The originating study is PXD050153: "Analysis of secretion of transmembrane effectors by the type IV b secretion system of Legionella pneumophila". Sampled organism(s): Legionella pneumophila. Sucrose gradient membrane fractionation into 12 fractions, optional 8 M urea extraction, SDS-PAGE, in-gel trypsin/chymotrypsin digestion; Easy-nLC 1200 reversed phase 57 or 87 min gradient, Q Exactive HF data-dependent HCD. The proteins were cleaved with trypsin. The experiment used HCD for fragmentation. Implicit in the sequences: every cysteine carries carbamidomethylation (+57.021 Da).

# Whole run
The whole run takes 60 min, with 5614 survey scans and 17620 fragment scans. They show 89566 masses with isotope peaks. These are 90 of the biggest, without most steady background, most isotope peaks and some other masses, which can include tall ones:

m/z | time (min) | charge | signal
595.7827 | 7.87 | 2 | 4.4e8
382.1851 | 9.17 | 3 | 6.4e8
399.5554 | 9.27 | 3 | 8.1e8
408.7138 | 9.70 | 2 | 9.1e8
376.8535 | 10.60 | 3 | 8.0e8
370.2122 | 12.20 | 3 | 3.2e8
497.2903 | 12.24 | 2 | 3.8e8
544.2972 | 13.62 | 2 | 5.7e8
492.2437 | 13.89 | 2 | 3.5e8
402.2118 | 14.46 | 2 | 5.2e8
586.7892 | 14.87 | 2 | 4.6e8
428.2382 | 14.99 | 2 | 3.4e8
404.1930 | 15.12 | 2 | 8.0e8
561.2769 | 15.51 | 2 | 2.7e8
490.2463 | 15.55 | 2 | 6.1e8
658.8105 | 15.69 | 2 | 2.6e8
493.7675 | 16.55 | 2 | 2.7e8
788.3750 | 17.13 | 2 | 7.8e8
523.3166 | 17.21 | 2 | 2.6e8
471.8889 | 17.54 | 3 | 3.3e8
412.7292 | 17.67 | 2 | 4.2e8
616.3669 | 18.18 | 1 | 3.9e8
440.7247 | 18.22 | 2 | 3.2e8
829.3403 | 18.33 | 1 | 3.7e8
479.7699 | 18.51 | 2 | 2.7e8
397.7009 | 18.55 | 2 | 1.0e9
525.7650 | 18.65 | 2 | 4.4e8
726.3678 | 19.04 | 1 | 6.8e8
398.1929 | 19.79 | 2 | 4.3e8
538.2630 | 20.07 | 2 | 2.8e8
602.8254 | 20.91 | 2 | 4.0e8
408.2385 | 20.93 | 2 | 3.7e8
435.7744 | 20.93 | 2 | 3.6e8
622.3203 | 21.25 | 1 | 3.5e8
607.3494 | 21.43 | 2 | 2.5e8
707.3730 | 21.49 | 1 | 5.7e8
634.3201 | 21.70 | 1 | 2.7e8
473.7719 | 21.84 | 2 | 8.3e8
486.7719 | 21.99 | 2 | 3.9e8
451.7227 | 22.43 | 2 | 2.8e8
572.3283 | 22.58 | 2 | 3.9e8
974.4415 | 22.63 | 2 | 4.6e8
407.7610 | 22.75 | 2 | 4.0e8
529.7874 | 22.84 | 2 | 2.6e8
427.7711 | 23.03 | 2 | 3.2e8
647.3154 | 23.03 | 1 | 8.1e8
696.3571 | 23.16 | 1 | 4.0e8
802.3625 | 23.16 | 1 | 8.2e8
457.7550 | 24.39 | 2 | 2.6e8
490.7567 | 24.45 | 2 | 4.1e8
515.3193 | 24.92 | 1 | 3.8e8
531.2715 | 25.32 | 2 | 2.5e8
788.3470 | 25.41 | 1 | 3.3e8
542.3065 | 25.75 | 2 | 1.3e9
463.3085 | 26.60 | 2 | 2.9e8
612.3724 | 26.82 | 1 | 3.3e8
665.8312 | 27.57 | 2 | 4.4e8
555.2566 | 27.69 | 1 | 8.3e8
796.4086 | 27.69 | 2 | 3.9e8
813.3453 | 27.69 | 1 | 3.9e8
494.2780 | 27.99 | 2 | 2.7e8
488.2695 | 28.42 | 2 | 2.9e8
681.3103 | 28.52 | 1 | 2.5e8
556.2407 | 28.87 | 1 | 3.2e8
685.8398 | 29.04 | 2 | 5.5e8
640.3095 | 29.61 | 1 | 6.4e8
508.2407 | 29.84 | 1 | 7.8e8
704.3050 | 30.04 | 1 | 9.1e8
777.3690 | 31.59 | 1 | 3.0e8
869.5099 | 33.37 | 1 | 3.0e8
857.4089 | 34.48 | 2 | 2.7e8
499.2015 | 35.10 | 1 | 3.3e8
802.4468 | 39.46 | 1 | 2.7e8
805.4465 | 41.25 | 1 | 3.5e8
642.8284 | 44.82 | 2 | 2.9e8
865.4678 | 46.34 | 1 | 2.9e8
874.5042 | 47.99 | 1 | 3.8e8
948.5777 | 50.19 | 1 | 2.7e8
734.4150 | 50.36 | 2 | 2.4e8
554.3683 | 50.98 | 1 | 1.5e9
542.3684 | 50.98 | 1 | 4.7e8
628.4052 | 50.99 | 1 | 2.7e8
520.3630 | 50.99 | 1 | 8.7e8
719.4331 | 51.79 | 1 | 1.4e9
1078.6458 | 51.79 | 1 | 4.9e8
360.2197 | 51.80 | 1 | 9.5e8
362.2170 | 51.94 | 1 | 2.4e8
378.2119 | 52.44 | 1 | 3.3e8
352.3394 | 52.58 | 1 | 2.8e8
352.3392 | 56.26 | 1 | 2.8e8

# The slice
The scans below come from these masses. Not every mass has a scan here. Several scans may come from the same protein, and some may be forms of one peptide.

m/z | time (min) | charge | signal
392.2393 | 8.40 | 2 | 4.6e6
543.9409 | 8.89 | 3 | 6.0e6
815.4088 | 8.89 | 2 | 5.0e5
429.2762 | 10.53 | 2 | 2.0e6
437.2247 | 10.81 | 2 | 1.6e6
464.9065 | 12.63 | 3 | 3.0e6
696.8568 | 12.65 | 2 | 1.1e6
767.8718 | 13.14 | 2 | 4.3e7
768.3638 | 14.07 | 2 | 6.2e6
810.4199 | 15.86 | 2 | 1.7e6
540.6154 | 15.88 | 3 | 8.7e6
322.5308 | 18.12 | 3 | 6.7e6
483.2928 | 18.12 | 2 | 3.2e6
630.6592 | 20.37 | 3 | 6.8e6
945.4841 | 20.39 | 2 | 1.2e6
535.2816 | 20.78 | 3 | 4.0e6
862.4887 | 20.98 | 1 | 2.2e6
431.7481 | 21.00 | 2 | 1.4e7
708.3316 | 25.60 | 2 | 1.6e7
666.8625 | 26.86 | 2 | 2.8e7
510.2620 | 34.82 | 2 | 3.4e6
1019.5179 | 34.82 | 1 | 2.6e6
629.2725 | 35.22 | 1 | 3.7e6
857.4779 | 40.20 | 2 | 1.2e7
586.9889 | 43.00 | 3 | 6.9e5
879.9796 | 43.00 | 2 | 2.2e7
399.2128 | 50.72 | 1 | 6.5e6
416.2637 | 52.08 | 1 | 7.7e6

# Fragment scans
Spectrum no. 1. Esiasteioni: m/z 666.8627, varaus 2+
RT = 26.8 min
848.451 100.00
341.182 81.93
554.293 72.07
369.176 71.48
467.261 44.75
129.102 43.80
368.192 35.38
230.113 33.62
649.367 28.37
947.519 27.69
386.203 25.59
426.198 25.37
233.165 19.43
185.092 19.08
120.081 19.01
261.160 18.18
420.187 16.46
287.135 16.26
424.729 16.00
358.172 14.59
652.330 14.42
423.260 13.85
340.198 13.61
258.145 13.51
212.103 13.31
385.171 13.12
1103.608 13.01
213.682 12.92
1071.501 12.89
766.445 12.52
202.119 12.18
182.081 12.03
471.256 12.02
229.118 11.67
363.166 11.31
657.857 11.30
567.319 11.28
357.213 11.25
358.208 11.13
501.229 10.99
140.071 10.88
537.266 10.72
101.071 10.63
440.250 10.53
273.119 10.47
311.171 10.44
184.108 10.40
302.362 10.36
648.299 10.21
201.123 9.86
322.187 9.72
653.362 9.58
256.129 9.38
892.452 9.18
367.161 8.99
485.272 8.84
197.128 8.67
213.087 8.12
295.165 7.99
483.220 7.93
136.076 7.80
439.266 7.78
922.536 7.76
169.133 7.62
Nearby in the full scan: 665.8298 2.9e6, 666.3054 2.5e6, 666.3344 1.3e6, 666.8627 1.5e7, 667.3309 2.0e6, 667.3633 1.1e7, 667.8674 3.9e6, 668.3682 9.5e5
Proposed sequence: no reliable match

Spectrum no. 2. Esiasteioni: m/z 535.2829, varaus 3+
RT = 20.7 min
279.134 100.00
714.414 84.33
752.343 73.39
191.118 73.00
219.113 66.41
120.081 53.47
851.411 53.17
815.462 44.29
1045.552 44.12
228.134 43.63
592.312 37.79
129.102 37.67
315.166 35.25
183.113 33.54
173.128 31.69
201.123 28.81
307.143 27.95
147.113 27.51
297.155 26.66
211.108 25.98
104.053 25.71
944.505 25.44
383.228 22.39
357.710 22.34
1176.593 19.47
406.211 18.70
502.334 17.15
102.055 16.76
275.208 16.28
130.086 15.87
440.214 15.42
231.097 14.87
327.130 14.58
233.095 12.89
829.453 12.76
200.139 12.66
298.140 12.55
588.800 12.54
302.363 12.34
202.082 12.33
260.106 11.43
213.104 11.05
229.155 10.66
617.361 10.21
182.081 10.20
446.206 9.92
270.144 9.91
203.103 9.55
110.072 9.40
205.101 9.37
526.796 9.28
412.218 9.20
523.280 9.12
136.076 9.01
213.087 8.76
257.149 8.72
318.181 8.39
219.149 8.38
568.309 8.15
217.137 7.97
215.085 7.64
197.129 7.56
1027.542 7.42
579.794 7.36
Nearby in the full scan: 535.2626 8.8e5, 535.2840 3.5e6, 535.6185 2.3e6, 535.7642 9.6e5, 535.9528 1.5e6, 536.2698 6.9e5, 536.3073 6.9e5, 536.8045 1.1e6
Proposed sequence: LNSLMTETPDNIKK
Est. probability: 99%
Lower-ranked matches: none in contention
Source protein: AsmA domain-containing protein (lpg0900, Q5ZX33)
Marked peaks: 147.113 is y1 | 275.208 is y2 | 502.334 is y4 | 617.361 is y5 | 714.414 is y6 | 357.710 is y6^2 | 815.462 is y7 | 944.505 is y8 | 1045.552 is y9 | 523.280 is y9^2 | 1176.593 is y10 | 588.800 is y10^2 | 228.134 is b2 | 315.166 is b3 | 129.102 is y1-18 | 130.086 is y1-17 | 1027.542 is y9-18 | 579.794 is y10-18^2 | 211.108 is b2-17 | 297.155 is b3-18 | 298.140 is b3-17 | 200.139 is a2 | 327.130 is int PDN | 440.214 is int PDNI | 446.206 is int NSLM | 568.309 is int PDNIK | 102.055 is immonium E | 104.053 is immonium M

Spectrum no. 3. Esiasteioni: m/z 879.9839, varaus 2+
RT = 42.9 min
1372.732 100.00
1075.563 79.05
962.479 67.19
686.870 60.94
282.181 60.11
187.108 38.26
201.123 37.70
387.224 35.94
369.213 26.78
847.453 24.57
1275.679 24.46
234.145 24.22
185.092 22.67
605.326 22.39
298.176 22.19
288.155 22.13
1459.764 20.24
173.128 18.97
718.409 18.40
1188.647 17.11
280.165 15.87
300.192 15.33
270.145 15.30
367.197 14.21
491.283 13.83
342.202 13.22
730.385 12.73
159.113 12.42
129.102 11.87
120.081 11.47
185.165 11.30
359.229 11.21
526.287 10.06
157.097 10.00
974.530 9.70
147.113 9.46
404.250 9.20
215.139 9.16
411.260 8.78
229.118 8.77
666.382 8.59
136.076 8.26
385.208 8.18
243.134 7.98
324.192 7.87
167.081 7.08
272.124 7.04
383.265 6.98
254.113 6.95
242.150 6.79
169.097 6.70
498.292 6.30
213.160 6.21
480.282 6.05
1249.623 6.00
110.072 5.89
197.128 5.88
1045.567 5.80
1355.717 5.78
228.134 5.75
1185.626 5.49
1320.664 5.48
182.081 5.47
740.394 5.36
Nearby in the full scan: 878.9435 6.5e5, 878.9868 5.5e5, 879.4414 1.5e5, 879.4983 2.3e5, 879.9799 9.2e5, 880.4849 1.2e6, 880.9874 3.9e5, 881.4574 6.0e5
Proposed sequence: VSLSPSIIDELNSGISK
Est. probability: 90%
Lower-ranked matches: none in contention
Source protein: AsmA domain-containing protein (lpg0900, Q5ZX33)
Marked peaks: 147.113 is y1 | 234.145 is y2 | 404.250 is y4 | 491.283 is y5 | 605.326 is y6 | 718.409 is y7 | 847.453 is y8 | 962.479 is y9 | 1075.563 is y10 | 1188.647 is y11 | 1275.679 is y12 | 1372.732 is y13 | 686.870 is y13^2 | 1459.764 is y14 | 730.385 is y14^2 | 187.108 is b2 | 300.192 is b3 | 387.224 is b4 | 1355.717 is b13 | 129.102 is y1-18 | 169.097 is b2-18 | 282.181 is b3-18 | 369.213 is b4-18 | 666.382 is b7-18 | 159.113 is a2 | 359.229 is a4 | 157.097 is int SP-28 | 167.081 is int SP-18 | 173.128 is int SL-28 | 185.092 is int SP | 201.123 is int SL | 215.139 is int EL-28 | 228.134 is int LN | 229.118 is int ID | 243.134 is int EL | 254.113 is int SPS-18 | 270.145 is int SLS-18 | 272.124 is int SPS | 280.165 is int LSP-18 | 288.155 is int SLS | 298.176 is int LSP | 342.202 is int IID | 385.208 is int SLSP | 411.260 is int PSII | 526.287 is int PSIID

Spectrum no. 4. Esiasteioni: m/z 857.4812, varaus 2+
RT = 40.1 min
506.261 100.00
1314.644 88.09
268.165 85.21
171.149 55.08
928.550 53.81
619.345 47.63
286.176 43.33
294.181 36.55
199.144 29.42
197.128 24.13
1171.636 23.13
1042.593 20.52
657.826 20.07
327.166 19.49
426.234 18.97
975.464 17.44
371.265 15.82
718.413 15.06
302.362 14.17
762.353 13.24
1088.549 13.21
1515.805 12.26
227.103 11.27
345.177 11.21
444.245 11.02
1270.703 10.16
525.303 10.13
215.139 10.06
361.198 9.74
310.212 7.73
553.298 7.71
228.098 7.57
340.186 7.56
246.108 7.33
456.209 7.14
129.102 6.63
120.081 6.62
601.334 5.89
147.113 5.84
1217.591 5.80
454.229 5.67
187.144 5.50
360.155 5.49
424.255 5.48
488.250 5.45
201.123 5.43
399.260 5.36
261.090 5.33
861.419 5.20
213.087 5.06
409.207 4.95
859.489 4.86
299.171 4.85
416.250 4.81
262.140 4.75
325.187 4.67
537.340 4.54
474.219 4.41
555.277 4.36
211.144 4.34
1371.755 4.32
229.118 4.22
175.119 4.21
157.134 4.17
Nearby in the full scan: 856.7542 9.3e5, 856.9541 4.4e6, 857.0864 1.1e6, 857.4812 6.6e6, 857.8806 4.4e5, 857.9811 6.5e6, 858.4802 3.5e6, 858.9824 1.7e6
Proposed sequence: VVSGTVENPIVLPDFK
Est. probability: 90%
Lower-ranked matches: none in contention
Source protein: AsmA domain-containing protein (lpg0900, Q5ZX33)
Marked peaks: 147.113 is y1 | 294.181 is y2 | 409.207 is y3 | 506.261 is y4 | 619.345 is y5 | 718.413 is y6 | 928.550 is y8 | 1042.593 is y9 | 1171.636 is y10 | 1270.703 is y11 | 1371.755 is y12 | 1515.805 is y14 | 199.144 is b2 | 286.176 is b3 | 444.245 is b5 | 129.102 is y1-18 | 488.250 is y4-18 | 601.334 is y5-18 | 268.165 is b3-18 | 325.187 is b4-18 | 426.234 is b5-18 | 525.303 is b6-18 | 171.149 is a2 | 416.250 is a5 | 201.123 is int TV | 211.144 is int PI | 213.087 is int PD | 228.098 is int SGT-18 | 229.118 is int VE | 246.108 is int SGT | 310.212 is int PIV | 345.177 is int VSGT | 360.155 is int PDF | 424.255 is int NPIV | 454.229 is int ENPI | 120.081 is immonium F

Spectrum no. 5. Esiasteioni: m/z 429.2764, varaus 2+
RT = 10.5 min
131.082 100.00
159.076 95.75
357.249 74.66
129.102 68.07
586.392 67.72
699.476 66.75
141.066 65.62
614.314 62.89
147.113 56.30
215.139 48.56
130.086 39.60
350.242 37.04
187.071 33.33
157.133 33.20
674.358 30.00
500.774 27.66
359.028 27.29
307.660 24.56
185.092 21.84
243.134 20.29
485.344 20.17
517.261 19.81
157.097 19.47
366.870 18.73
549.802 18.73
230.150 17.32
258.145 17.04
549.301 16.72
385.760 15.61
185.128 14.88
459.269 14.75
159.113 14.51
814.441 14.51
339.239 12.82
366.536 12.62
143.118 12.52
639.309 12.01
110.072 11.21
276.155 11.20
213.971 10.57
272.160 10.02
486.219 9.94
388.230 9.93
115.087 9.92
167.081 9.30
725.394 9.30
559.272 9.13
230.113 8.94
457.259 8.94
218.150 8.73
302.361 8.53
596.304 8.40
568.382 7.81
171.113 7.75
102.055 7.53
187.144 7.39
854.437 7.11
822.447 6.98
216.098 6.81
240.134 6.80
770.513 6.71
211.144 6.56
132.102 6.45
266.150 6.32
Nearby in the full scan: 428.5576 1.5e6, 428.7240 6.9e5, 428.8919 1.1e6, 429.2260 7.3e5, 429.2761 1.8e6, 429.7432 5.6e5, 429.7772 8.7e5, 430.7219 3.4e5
Proposed sequence: SALTKPLK
Est. probability: 99%
Lower-ranked matches: none in contention
Source protein: AsmA domain-containing protein (lpg0900, Q5ZX33)
Marked peaks: 147.113 is y1 | 357.249 is y3 | 485.344 is y4 | 586.392 is y5 | 699.476 is y6 | 350.242 is y6^2 | 770.513 is y7 | 385.760 is y7^2 | 159.076 is b2 | 272.160 is b3 | 129.102 is y1-18 | 130.086 is y1-17 | 339.239 is y3-18 | 568.382 is y5-18 | 141.066 is b2-18 | 131.082 is a2 | 157.133 is int AL-28 | 185.128 is int AL | 187.144 is int LT-28 | 211.144 is int PL | 215.139 is int LT | 230.150 is int TK

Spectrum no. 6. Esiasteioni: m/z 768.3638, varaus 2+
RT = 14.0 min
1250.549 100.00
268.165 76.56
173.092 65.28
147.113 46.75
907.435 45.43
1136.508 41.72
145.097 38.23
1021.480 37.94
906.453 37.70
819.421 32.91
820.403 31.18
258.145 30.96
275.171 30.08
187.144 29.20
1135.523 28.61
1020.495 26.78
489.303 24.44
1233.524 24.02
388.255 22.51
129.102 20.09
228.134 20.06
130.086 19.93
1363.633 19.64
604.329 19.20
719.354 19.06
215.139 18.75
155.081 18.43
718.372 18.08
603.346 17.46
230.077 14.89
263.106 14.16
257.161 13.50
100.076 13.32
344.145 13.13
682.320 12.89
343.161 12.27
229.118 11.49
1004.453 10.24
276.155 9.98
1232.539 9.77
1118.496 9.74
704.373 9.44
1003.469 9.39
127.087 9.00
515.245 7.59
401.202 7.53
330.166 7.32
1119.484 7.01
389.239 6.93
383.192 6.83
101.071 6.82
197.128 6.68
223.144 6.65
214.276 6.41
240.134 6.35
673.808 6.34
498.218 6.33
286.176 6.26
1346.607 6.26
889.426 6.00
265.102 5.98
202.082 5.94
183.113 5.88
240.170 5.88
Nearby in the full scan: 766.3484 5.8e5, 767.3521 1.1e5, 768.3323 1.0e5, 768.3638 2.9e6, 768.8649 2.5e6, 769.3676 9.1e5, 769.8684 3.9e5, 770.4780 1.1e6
Proposed sequence: ATLNDNSTDN(deam)TLQK
Est. probability: 85%
Lower-ranked matches: ATLNDN(deam)STDNTLQK (10%)
The fragments leave the site open.
Source protein: AsmA domain-containing protein (lpg0900, Q5ZX33)
Marked peaks (best match): 147.113 is y1 | 275.171 is y2 | 388.255 is y3 | 489.303 is y4 | 604.329 is y5 | 719.354 is y6 | 820.403 is y7 | 907.435 is y8 | 1021.480 is y9 | 1136.508 is y10 | 1250.549 is y11 | 1363.633 is y12 | 682.320 is y12^2 | 173.092 is b2 | 286.176 is b3 | 515.245 is b5 | 129.102 is y1-18 | 130.086 is y1-17 | 257.161 is y2-18 | 258.145 is y2-17 | 889.426 is y8-18 | 1003.469 is y9-18 | 1004.453 is y9-17 | 1118.496 is y10-18 | 1119.484 is y10-17 | 1232.539 is y11-18 | 1233.524 is y11-17 | 1346.607 is y12-17 | 673.808 is y12-17^2 | 155.081 is b2-18 | 268.165 is b3-18 | 383.192 is b4-17 | 498.218 is b5-17 | 145.097 is a2 | 187.144 is int TL-28 | 197.128 is int TL-18 | 202.082 is int NS | 215.139 is int TL | 228.134 is int LN | 230.077 is int ND | 330.166 is int N(deam)TL | 343.161 is int LND | 101.071 is immonium Q

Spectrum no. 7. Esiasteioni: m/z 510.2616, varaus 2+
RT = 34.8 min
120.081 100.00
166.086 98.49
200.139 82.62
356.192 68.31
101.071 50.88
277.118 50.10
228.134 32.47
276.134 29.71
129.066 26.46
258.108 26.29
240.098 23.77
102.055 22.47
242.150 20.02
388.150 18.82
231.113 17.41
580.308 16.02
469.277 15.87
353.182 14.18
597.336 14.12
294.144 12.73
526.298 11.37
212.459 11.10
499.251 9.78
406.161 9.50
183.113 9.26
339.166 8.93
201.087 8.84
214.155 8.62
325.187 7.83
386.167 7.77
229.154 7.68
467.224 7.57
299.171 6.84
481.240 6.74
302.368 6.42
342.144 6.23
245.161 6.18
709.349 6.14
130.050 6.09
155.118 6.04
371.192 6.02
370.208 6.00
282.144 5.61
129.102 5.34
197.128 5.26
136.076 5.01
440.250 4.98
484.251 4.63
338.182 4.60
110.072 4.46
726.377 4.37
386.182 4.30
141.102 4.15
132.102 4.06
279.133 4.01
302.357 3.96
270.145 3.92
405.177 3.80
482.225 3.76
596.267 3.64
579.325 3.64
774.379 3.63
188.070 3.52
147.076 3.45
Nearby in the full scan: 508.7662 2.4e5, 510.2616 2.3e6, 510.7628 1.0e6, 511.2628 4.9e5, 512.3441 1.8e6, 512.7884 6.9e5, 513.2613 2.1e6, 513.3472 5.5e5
Proposed sequence: NIQIGAEQF
Est. probability: 99%
Lower-ranked matches: none in contention
Source protein: AsmA domain-containing protein (lpg0900, Q5ZX33)
Marked peaks: 166.086 is y1 | 294.144 is y2 | 228.134 is b2 | 356.192 is b3 | 469.277 is b4 | 526.298 is b5 | 597.336 is b6 | 726.377 is b7 | 276.134 is y2-18 | 277.118 is y2-17 | 405.177 is y3-18 | 406.161 is y3-17 | 774.379 is y7-18 | 338.182 is b3-18 | 339.166 is b3-17 | 579.325 is b6-18 | 580.308 is b6-17 | 709.349 is b7-17 | 200.139 is a2 | 129.066 is int GA | 201.087 is int AE | 214.155 is int IQ-28 | 240.098 is int EQ-18 | 242.150 is int IQ | 258.108 is int EQ | 299.171 is int QIG | 370.208 is int QIGA | 371.192 is int IGAE | 386.167 is int GAEQ | 101.071 is immonium Q | 102.055 is immonium E | 120.081 is immonium F

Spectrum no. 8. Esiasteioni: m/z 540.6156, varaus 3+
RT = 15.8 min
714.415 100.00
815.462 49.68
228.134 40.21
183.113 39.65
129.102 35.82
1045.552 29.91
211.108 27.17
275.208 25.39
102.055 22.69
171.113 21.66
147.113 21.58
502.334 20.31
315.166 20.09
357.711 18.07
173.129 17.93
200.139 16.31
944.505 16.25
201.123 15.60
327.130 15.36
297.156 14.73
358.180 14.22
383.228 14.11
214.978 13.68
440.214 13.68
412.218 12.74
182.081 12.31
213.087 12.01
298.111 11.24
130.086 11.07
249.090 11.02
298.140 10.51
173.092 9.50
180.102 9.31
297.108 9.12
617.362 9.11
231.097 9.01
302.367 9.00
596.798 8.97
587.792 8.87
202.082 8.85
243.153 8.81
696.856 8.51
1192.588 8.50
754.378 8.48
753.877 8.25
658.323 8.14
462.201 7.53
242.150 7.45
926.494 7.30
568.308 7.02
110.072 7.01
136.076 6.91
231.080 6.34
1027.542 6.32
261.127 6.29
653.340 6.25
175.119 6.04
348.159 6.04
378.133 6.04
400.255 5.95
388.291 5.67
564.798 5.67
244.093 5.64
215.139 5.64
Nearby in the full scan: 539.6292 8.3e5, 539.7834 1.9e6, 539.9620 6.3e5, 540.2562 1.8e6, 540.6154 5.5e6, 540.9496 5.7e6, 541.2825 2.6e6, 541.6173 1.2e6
Relative to scan 2, the neutral mass is about 16.00 Da heavier. The peaks in common include scan 2's y2, y4, y5, y6, y6^2, y7, y8 and y9. Moved by the same mass, divided by the ion's charge: scan 2's y10 to 1192.588, y10^2 to 596.798.
Proposed sequence: LNSLM(ox)TETPDNIKK
Est. probability: 99%
Lower-ranked matches: none in contention
Source protein: AsmA domain-containing protein (lpg0900, Q5ZX33)
Marked peaks: 147.113 is y1 | 275.208 is y2 | 388.291 is y3 | 502.334 is y4 | 617.362 is y5 | 714.415 is y6 | 357.711 is y6^2 | 815.462 is y7 | 944.505 is y8 | 1045.552 is y9 | 1192.588 is y10 | 596.798 is y10^2 | 653.340 is y11^2 | 696.856 is y12^2 | 753.877 is y13^2 | 228.134 is b2 | 315.166 is b3 | 129.102 is y1-18 | 130.086 is y1-17 | 926.494 is y8-18 | 1027.542 is y9-18 | 564.798 is y10-64^2 | 587.792 is y10-18^2 | 211.108 is b2-17 | 297.156 is b3-18 | 298.140 is b3-17 | 658.323 is b6-18 | 200.139 is a2 | 173.129 is int SL-28 | 183.113 is int SL-18 | 201.123 is int SL | 202.082 is int NS | 213.087 is int PD | 231.080 is int M(ox)T-18 | 231.097 is int TE | 249.090 is int M(ox)T | 261.127 is int LM(ox) | 327.130 is int PDN | 348.159 is int SLM(ox) | 378.133 is int M(ox)TE | 440.214 is int PDNI | 462.201 is int NSLM(ox) | 568.308 is int PDNIK | 102.055 is immonium E | 754.378 is y13^2 13C

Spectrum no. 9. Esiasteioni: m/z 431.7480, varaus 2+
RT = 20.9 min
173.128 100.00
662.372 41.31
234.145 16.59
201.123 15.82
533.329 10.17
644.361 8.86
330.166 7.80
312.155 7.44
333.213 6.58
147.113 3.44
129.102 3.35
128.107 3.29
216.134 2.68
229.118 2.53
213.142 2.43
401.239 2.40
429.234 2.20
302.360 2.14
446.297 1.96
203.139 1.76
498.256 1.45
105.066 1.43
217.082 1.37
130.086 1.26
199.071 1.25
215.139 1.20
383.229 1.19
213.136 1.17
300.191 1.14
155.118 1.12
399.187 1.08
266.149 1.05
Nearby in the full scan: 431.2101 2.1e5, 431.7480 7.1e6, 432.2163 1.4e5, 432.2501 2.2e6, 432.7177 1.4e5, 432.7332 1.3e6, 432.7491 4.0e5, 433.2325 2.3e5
Proposed sequence: SIESLVSK
Est. probability: 99%
Lower-ranked matches: none in contention
Source protein: AsmA domain-containing protein (lpg0900, Q5ZX33)
Marked peaks: 147.113 is y1 | 234.145 is y2 | 333.213 is y3 | 446.297 is y4 | 533.329 is y5 | 662.372 is y6 | 201.123 is b2 | 330.166 is b3 | 129.102 is y1-18 | 130.086 is y1-17 | 216.134 is y2-18 | 215.139 is y4-17^2 | 644.361 is y6-18 | 312.155 is b3-18 | 399.187 is b4-18 | 173.128 is a2 | 199.071 is int ES-18 | 217.082 is int ES | 300.191 is int SLV | 429.234 is int ESLV

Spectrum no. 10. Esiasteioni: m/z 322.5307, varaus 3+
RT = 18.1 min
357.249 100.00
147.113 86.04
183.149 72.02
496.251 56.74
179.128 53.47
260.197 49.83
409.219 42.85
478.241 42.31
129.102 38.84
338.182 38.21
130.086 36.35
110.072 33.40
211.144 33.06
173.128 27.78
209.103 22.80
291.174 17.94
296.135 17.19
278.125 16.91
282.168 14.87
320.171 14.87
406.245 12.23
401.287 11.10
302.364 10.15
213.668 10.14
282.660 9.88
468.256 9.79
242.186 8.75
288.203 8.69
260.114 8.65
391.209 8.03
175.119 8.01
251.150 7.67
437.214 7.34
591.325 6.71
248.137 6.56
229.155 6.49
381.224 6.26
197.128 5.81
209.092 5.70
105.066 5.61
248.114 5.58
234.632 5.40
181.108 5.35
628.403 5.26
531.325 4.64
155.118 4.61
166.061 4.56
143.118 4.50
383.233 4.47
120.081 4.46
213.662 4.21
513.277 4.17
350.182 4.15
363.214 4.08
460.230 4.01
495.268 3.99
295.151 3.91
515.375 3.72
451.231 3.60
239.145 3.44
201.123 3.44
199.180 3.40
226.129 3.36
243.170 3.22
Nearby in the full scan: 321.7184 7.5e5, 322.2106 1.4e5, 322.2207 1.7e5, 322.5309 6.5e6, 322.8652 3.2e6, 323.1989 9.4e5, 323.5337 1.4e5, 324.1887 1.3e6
Proposed sequence: SIHASIPLK
Est. probability: 99%
Lower-ranked matches: none in contention
Source protein: AsmA domain-containing protein (lpg0900, Q5ZX33)
Marked peaks: 147.113 is y1 | 260.197 is y2 | 357.249 is y3 | 179.128 is y3^2 | 628.403 is y6 | 383.233 is y7^2 | 201.123 is b2 | 338.182 is b3 | 409.219 is b4 | 496.251 is b5 | 129.102 is y1-18 | 130.086 is y1-17 | 242.186 is y2-18 | 243.170 is y2-17 | 320.171 is b3-18 | 391.209 is b4-18 | 478.241 is b5-18 | 591.325 is b6-18 | 173.128 is a2 | 381.224 is a4 | 468.256 is a5 | 181.108 is int HA-28 | 183.149 is int IP-28 | 209.103 is int HA | 211.144 is int IP | 251.150 is int IH | 278.125 is int HAS-18 | 296.135 is int HAS | 110.072 is immonium H

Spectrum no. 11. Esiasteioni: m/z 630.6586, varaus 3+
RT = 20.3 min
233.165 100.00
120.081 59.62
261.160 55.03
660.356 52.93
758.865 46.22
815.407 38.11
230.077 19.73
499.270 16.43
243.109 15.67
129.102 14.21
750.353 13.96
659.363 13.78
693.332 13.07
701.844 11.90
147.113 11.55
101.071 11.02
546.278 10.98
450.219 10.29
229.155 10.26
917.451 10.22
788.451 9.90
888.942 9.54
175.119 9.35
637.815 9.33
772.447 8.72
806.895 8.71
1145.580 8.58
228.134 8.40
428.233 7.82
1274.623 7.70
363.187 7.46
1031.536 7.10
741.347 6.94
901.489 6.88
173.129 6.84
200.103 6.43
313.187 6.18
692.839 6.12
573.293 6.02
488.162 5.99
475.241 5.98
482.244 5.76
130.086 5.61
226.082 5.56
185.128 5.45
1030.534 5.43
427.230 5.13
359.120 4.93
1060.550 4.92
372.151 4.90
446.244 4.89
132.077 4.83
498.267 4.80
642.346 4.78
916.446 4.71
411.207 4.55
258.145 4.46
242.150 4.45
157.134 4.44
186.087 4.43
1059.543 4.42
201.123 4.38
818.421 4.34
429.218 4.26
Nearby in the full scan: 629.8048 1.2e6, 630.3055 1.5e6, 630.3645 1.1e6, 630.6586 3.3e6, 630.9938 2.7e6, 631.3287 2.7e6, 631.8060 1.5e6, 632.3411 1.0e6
Proposed sequence: LFINQENNEKPLSSEK
Est. probability: 99%
Lower-ranked matches: none in contention
Source protein: AsmA domain-containing protein (lpg0900, Q5ZX33)
Marked peaks: 147.113 is y1 | 363.187 is y3 | 450.219 is y4 | 660.356 is y6 | 788.451 is y7 | 1031.536 is y9 | 1145.580 is y10 | 573.293 is y10^2 | 1274.623 is y11 | 637.815 is y11^2 | 701.844 is y12^2 | 758.865 is y13^2 | 815.407 is y14^2 | 888.942 is y15^2 | 261.160 is b2 | 129.102 is y1-18 | 130.086 is y1-17 | 258.145 is y2-18 | 546.278 is y5-17 | 642.346 is y6-18 | 692.839 is y12-18^2 | 693.332 is y12-17^2 | 750.353 is y13-17^2 | 806.895 is y14-17^2 | 233.165 is a2 | 173.129 is int LS-28 | 201.123 is int LS | 228.134 is int IN | 243.109 is int NQ | 372.151 is int NQE | 101.071 is immonium Q | 120.081 is immonium F

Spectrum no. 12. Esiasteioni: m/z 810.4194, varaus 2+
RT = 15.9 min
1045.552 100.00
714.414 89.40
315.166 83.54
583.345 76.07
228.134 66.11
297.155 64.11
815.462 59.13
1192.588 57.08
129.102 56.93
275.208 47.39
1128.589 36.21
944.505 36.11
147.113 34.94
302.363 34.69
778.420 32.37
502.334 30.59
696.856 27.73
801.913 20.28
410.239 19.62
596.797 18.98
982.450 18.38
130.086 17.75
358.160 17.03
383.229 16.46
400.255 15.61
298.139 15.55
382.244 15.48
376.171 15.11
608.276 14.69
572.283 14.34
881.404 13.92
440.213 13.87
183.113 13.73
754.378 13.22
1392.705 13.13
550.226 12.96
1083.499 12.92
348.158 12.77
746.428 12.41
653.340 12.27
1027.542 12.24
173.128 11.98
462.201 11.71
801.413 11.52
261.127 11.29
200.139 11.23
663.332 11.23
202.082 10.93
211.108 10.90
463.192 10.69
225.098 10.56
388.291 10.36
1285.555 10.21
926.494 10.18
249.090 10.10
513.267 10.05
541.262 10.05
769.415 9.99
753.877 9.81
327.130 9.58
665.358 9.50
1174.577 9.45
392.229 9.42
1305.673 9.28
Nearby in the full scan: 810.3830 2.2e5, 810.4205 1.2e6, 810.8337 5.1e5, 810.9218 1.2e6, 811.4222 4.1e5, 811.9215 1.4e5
The same neutral mass as scan 8, at another charge and at about the same time. The peaks in common include that scan's y7, y8, y9, y10, y10^2, y11^2, y12^2 and y13^2.
Proposed sequence: LNSLM(ox)TETPDNIKK
Est. probability: 99%
Lower-ranked matches: none in contention
Source protein: AsmA domain-containing protein (lpg0900, Q5ZX33)
Marked peaks: 147.113 is y1 | 275.208 is y2 | 388.291 is y3 | 502.334 is y4 | 714.414 is y6 | 815.462 is y7 | 944.505 is y8 | 1045.552 is y9 | 1192.588 is y10 | 596.797 is y10^2 | 1305.673 is y11 | 653.340 is y11^2 | 1392.705 is y12 | 696.856 is y12^2 | 753.877 is y13^2 | 228.134 is b2 | 315.166 is b3 | 129.102 is y1-18 | 130.086 is y1-17 | 926.494 is y8-18 | 1027.542 is y9-18 | 1128.589 is y10-64 | 1174.577 is y10-18 | 211.108 is b2-17 | 297.155 is b3-18 | 298.139 is b3-17 | 410.239 is b4-18 | 200.139 is a2 | 778.420 is prec-64^2 | 801.413 is prec-18^2 | 801.913 is prec-17^2 | 202.082 is int NS | 249.090 is int M(ox)T | 261.127 is int LM(ox) | 327.130 is int PDN | 348.158 is int SLM(ox) | 440.213 is int PDNI | 462.201 is int NSLM(ox) | 754.378 is y13^2 13C

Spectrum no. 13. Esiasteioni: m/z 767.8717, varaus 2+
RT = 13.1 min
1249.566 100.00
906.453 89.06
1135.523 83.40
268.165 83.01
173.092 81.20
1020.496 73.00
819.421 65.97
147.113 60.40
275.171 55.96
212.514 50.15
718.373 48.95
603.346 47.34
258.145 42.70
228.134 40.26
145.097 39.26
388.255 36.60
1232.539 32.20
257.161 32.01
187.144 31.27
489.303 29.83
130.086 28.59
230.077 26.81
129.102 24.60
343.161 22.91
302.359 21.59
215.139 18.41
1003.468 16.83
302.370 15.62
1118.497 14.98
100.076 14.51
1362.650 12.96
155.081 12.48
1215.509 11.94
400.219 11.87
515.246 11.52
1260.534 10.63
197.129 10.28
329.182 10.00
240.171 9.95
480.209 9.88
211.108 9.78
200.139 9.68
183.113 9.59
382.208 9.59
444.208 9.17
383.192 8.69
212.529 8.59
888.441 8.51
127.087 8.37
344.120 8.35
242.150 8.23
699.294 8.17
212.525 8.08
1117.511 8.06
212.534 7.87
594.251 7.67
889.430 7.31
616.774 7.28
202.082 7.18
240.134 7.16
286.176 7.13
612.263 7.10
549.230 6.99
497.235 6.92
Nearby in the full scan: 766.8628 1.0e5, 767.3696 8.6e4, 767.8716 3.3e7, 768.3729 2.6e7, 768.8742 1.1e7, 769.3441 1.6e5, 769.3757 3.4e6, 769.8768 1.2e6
Relative to scan 6, this peptide measures about 0.98 Da lighter. Shared peaks include scan 6's b2, b3, b5, y1, y2, y3 and y4. Shifted by that mass: scan 6's y5 to 603.346, y6 to 718.373, y7 to 819.421, y8 to 906.453, y9 to 1020.496.
Proposed sequence: ATLNDNSTDNTLQK
Est. probability: 99%
Lower-ranked matches: none in contention
Source protein: AsmA domain-containing protein (lpg0900, Q5ZX33)
Marked peaks: 147.113 is y1 | 275.171 is y2 | 388.255 is y3 | 489.303 is y4 | 603.346 is y5 | 718.373 is y6 | 819.421 is y7 | 906.453 is y8 | 1020.496 is y9 | 1135.523 is y10 | 1249.566 is y11 | 1362.650 is y12 | 173.092 is b2 | 286.176 is b3 | 400.219 is b4 | 515.246 is b5 | 129.102 is y1-18 | 130.086 is y1-17 | 257.161 is y2-18 | 258.145 is y2-17 | 888.441 is y8-18 | 889.430 is y8-17 | 1003.468 is y9-17 | 1117.511 is y10-18 | 1118.497 is y10-17 | 1232.539 is y11-17 | 616.774 is y11-17^2 | 155.081 is b2-18 | 268.165 is b3-18 | 382.208 is b4-18 | 383.192 is b4-17 | 497.235 is b5-18 | 612.263 is b6-17 | 699.294 is b7-17 | 145.097 is a2 | 187.144 is int TL-28 | 197.129 is int TL-18 | 200.139 is int LN-28 | 202.082 is int NS | 215.139 is int TL | 228.134 is int LN | 230.077 is int ND | 242.150 is int LQ | 329.182 is int TLN | 343.161 is int LND | 344.120 is int NDN | 444.208 is int TLND

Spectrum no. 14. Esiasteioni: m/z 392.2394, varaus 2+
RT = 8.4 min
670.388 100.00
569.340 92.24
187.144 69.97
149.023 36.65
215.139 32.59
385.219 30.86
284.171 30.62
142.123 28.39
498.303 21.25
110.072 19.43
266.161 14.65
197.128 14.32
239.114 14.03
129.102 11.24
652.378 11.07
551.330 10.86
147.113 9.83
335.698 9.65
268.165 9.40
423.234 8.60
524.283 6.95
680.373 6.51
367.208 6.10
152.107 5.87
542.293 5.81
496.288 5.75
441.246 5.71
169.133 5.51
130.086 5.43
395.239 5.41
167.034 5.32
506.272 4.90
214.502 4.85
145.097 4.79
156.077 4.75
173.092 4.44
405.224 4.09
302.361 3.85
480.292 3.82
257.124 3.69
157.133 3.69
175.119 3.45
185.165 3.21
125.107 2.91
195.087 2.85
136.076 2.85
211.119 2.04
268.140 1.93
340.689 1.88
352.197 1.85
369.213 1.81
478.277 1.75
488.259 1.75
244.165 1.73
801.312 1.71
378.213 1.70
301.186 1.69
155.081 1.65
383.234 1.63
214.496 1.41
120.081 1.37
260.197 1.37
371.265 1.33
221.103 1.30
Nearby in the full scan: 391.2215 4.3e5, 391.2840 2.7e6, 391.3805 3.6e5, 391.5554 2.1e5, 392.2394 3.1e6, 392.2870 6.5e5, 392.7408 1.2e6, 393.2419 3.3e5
Proposed sequence: ITAITHK
Est. probability: 98%
Lower-ranked matches: none in contention
Source protein: AsmA domain-containing protein (lpg0900, Q5ZX33)
Marked peaks: 147.113 is y1 | 284.171 is y2 | 385.219 is y3 | 498.303 is y4 | 569.340 is y5 | 670.388 is y6 | 335.698 is y6^2 | 215.139 is b2 | 129.102 is y1-18 | 130.086 is y1-17 | 266.161 is y2-18 | 367.208 is y3-18 | 480.292 is y4-18 | 551.330 is y5-18 | 652.378 is y6-18 | 197.128 is b2-18 | 268.165 is b3-18 | 187.144 is a2 | 383.234 is prec-18^2 | 145.097 is int TA-28 | 155.081 is int TA-18 | 173.092 is int TA | 211.119 is int TH-28 | 221.103 is int TH-18 | 239.114 is int TH | 352.197 is int ITH | 423.234 is int AITH | 110.072 is immonium H

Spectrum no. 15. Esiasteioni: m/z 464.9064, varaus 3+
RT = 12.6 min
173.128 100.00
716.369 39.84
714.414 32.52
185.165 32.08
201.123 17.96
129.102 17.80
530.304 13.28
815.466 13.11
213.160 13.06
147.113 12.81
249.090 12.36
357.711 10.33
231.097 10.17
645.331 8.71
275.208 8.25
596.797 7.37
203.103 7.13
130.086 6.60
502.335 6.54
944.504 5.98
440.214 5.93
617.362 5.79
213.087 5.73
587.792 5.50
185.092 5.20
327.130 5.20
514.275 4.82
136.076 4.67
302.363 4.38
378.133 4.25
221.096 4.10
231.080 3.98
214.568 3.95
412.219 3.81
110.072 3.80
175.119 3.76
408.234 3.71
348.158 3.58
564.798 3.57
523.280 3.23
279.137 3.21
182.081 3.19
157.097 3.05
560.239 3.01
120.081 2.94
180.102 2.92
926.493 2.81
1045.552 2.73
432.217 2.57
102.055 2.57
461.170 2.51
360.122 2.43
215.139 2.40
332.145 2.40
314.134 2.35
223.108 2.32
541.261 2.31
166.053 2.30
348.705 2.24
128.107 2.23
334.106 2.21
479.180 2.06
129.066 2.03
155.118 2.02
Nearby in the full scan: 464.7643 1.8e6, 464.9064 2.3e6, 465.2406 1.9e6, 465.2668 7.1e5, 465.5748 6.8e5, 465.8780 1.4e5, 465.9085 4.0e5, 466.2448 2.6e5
Against scan 12, this peptide measures about 227.13 Da lighter. Shared peaks include scan 12's y1, y2, y4, y6, y7, y8, y9 and y10^2.
Proposed sequence: SLM(ox)TETPDNIKK
Est. probability: 99%
Lower-ranked matches: none in contention
Source protein: AsmA domain-containing protein (lpg0900, Q5ZX33)
Marked peaks: 147.113 is y1 | 275.208 is y2 | 502.335 is y4 | 617.362 is y5 | 714.414 is y6 | 357.711 is y6^2 | 815.466 is y7 | 408.234 is y7^2 | 944.504 is y8 | 1045.552 is y9 | 523.280 is y9^2 | 596.797 is y10^2 | 201.123 is b2 | 348.158 is b3 | 129.102 is y1-18 | 130.086 is y1-17 | 348.705 is y6-18^2 | 926.493 is y8-18 | 514.275 is y9-18^2 | 564.798 is y10-64^2 | 587.792 is y10-18^2 | 560.239 is b5-18 | 173.128 is a2 | 185.092 is int PD-28 | 203.103 is int TE-28 | 213.087 is int PD | 221.096 is int M(ox)T-28 | 231.080 is int M(ox)T-18 | 231.097 is int TE | 249.090 is int M(ox)T | 314.134 is int TPD | 327.130 is int PDN | 332.145 is int TET | 360.122 is int M(ox)TE-18 | 378.133 is int M(ox)TE | 440.214 is int PDNI | 479.180 is int M(ox)TET | 102.055 is immonium E

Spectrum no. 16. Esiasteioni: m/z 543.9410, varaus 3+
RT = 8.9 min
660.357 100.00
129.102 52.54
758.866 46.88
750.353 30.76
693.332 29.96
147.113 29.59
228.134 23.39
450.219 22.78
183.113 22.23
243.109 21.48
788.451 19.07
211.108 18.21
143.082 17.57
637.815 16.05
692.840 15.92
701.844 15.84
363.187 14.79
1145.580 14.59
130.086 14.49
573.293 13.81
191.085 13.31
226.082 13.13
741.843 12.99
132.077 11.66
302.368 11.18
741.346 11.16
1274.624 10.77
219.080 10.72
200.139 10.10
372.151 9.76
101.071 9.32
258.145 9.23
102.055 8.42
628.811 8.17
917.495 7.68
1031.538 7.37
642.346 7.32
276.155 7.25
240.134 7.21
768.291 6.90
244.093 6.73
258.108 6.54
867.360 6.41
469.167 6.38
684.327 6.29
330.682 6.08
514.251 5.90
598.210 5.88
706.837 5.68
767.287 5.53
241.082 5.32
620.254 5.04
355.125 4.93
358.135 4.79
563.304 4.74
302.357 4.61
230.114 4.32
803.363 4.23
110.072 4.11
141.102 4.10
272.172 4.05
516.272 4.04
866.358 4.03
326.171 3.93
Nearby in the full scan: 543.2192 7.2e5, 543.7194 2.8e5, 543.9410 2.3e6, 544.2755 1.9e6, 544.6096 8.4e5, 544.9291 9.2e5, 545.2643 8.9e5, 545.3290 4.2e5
Compared with scan 11, the neutral mass is about 260.15 Da lighter. Recurring here: scan 11's y7, y9, y10, y10^2, y11, y11^2, y12^2 and y13^2.
Proposed sequence: INQENNEKPLSSEK
Est. probability: 99%
Lower-ranked matches: none in contention
Source protein: AsmA domain-containing protein (lpg0900, Q5ZX33)
Marked peaks: 147.113 is y1 | 276.155 is y2 | 363.187 is y3 | 450.219 is y4 | 563.304 is y5 | 660.357 is y6 | 330.682 is y6^2 | 788.451 is y7 | 917.495 is y8 | 1031.538 is y9 | 516.272 is y9^2 | 1145.580 is y10 | 573.293 is y10^2 | 1274.624 is y11 | 637.815 is y11^2 | 701.844 is y12^2 | 758.866 is y13^2 | 228.134 is b2 | 129.102 is y1-18 | 130.086 is y1-17 | 258.145 is y2-18 | 642.346 is y6-18 | 628.811 is y11-18^2 | 692.840 is y12-18^2 | 693.332 is y12-17^2 | 750.353 is y13-17^2 | 211.108 is b2-17 | 200.139 is a2 | 226.082 is int EN-18 | 230.114 is int QE-28 | 243.109 is int NQ | 244.093 is int EN | 258.108 is int QE | 358.135 is int ENN | 372.151 is int NQE | 514.251 is int PLSSE | 101.071 is immonium Q | 102.055 is immonium E

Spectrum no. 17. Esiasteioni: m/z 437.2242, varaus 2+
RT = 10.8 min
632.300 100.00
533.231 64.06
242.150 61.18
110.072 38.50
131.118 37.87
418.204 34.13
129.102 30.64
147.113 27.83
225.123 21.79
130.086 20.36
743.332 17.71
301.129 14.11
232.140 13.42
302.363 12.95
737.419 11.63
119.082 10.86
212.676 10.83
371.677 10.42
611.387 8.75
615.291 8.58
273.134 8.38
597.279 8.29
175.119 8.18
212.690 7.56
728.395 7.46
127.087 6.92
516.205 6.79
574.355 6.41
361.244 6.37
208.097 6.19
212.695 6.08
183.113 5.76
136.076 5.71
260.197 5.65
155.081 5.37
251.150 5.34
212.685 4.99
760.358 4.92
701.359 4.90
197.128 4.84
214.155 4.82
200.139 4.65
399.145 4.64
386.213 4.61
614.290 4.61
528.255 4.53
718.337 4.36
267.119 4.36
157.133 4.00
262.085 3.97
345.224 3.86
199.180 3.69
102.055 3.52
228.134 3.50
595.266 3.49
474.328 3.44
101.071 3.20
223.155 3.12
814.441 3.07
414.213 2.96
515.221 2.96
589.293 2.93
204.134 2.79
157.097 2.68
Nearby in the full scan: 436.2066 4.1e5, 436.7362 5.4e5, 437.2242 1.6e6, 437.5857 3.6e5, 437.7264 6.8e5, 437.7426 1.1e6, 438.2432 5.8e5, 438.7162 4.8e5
Proposed sequence: LQVN(deam)GEGR
Est. probability: 99%
Lower-ranked matches: none in contention
Source protein: AsmA domain-containing protein (lpg0900, Q5ZX33)
Marked peaks: 175.119 is y1 | 232.140 is y2 | 418.204 is y4 | 533.231 is y5 | 267.119 is y5^2 | 632.300 is y6 | 760.358 is y7 | 242.150 is b2 | 515.221 is y5-18 | 516.205 is y5-17 | 614.290 is y6-18 | 743.332 is y7-17 | 371.677 is y7-18^2 | 225.123 is b2-17 | 214.155 is a2 | 200.139 is int QV-28 | 228.134 is int QV | 101.071 is immonium Q | 102.055 is immonium E

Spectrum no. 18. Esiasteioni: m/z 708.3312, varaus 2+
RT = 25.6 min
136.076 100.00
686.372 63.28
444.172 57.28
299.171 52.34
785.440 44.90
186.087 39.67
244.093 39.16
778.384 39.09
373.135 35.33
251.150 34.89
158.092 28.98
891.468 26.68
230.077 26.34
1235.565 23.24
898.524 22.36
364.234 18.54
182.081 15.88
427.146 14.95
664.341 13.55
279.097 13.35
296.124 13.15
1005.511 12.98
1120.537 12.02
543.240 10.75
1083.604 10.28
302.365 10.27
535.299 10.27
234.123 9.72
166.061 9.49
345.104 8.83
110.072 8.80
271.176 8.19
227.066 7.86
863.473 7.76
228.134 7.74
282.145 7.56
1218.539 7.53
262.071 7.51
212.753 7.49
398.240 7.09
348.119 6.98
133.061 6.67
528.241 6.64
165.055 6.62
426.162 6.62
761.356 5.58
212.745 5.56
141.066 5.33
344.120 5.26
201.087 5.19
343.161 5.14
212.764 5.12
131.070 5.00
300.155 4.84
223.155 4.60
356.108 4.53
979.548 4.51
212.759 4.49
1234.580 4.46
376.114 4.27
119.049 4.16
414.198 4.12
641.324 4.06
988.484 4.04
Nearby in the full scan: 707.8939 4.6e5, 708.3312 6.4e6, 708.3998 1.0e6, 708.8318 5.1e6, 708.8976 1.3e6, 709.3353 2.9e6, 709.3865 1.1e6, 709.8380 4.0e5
Proposed sequence: IHIGNENLNDNY
Est. probability: 99%
Lower-ranked matches: none in contention
Source protein: AsmA domain-containing protein (lpg0900, Q5ZX33)
Marked peaks: 182.081 is y1 | 296.124 is y2 | 251.150 is b2 | 364.234 is b3 | 535.299 is b5 | 664.341 is b6 | 778.384 is b7 | 891.468 is b8 | 1005.511 is b9 | 1120.537 is b10 | 1234.580 is b11 | 279.097 is y2-17 | 761.356 is b7-17 | 988.484 is b9-17 | 223.155 is a2 | 863.473 is a8 | 343.161 is int LND | 344.120 is int NDN | 414.198 is int IGNE | 110.072 is immonium H | 136.076 is immonium Y

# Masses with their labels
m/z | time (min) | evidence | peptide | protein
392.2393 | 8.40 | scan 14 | ITAITHK | AsmA domain-containing protein (Q5ZX33)
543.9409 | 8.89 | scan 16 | INQENNEKPLSSEK | AsmA domain-containing protein (Q5ZX33)
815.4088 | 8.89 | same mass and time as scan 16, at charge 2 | INQENNEKPLSSEK | AsmA domain-containing protein (Q5ZX33)
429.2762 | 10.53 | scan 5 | SALTKPLK | AsmA domain-containing protein (Q5ZX33)
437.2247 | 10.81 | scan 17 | LQVN(deam)GEGR | AsmA domain-containing protein (Q5ZX33)
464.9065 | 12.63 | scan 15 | SLM(ox)TETPDNIKK | AsmA domain-containing protein (Q5ZX33)
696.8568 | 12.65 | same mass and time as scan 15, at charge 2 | SLM(ox)TETPDNIKK | AsmA domain-containing protein (Q5ZX33)
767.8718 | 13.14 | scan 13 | ATLNDNSTDNTLQK | AsmA domain-containing protein (Q5ZX33)
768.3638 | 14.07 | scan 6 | ATLNDNSTDN(deam)TLQK (site uncertain) | AsmA domain-containing protein (Q5ZX33)
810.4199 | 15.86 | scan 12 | LNSLM(ox)TETPDNIKK | AsmA domain-containing protein (Q5ZX33)
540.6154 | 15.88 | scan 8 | LNSLM(ox)TETPDNIKK | AsmA domain-containing protein (Q5ZX33)
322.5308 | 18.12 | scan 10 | SIHASIPLK | AsmA domain-containing protein (Q5ZX33)
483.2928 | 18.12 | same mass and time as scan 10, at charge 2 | SIHASIPLK | AsmA domain-containing protein (Q5ZX33)
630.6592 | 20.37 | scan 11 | LFINQENNEKPLSSEK | AsmA domain-containing protein (Q5ZX33)
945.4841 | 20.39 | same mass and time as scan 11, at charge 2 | LFINQENNEKPLSSEK | AsmA domain-containing protein (Q5ZX33)
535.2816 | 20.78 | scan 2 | LNSLMTETPDNIKK | AsmA domain-containing protein (Q5ZX33)
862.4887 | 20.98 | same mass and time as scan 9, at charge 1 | SIESLVSK | AsmA domain-containing protein (Q5ZX33)
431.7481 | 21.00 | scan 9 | SIESLVSK | AsmA domain-containing protein (Q5ZX33)
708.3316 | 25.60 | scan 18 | IHIGNENLNDNY | AsmA domain-containing protein (Q5ZX33)
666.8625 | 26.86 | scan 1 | unknown | -
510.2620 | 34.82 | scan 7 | NIQIGAEQF | AsmA domain-containing protein (Q5ZX33)
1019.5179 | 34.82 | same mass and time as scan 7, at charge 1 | NIQIGAEQF | AsmA domain-containing protein (Q5ZX33)
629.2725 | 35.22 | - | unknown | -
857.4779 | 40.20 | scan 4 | VVSGTVENPIVLPDFK | AsmA domain-containing protein (Q5ZX33)
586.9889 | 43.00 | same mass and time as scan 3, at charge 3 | VSLSPSIIDELNSGISK | AsmA domain-containing protein (Q5ZX33)
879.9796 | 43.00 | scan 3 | VSLSPSIIDELNSGISK | AsmA domain-containing protein (Q5ZX33)
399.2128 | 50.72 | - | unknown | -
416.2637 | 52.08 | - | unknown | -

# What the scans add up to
- Scans 2, 3, 4, 5, 6, 7, 8, 9, 10, 11, 12, 13, 14, 15, 16, 17 and 18: 14 peptides of AsmA domain-containing protein (lpg0900, Q5ZX33). These scans cover residues 51-57, 80-91, 124-139, 179-187, 221-237, 328-336, 339-346, 372-385, 430-437, 451-464, 476-491 and 504-511 of its 522 residues.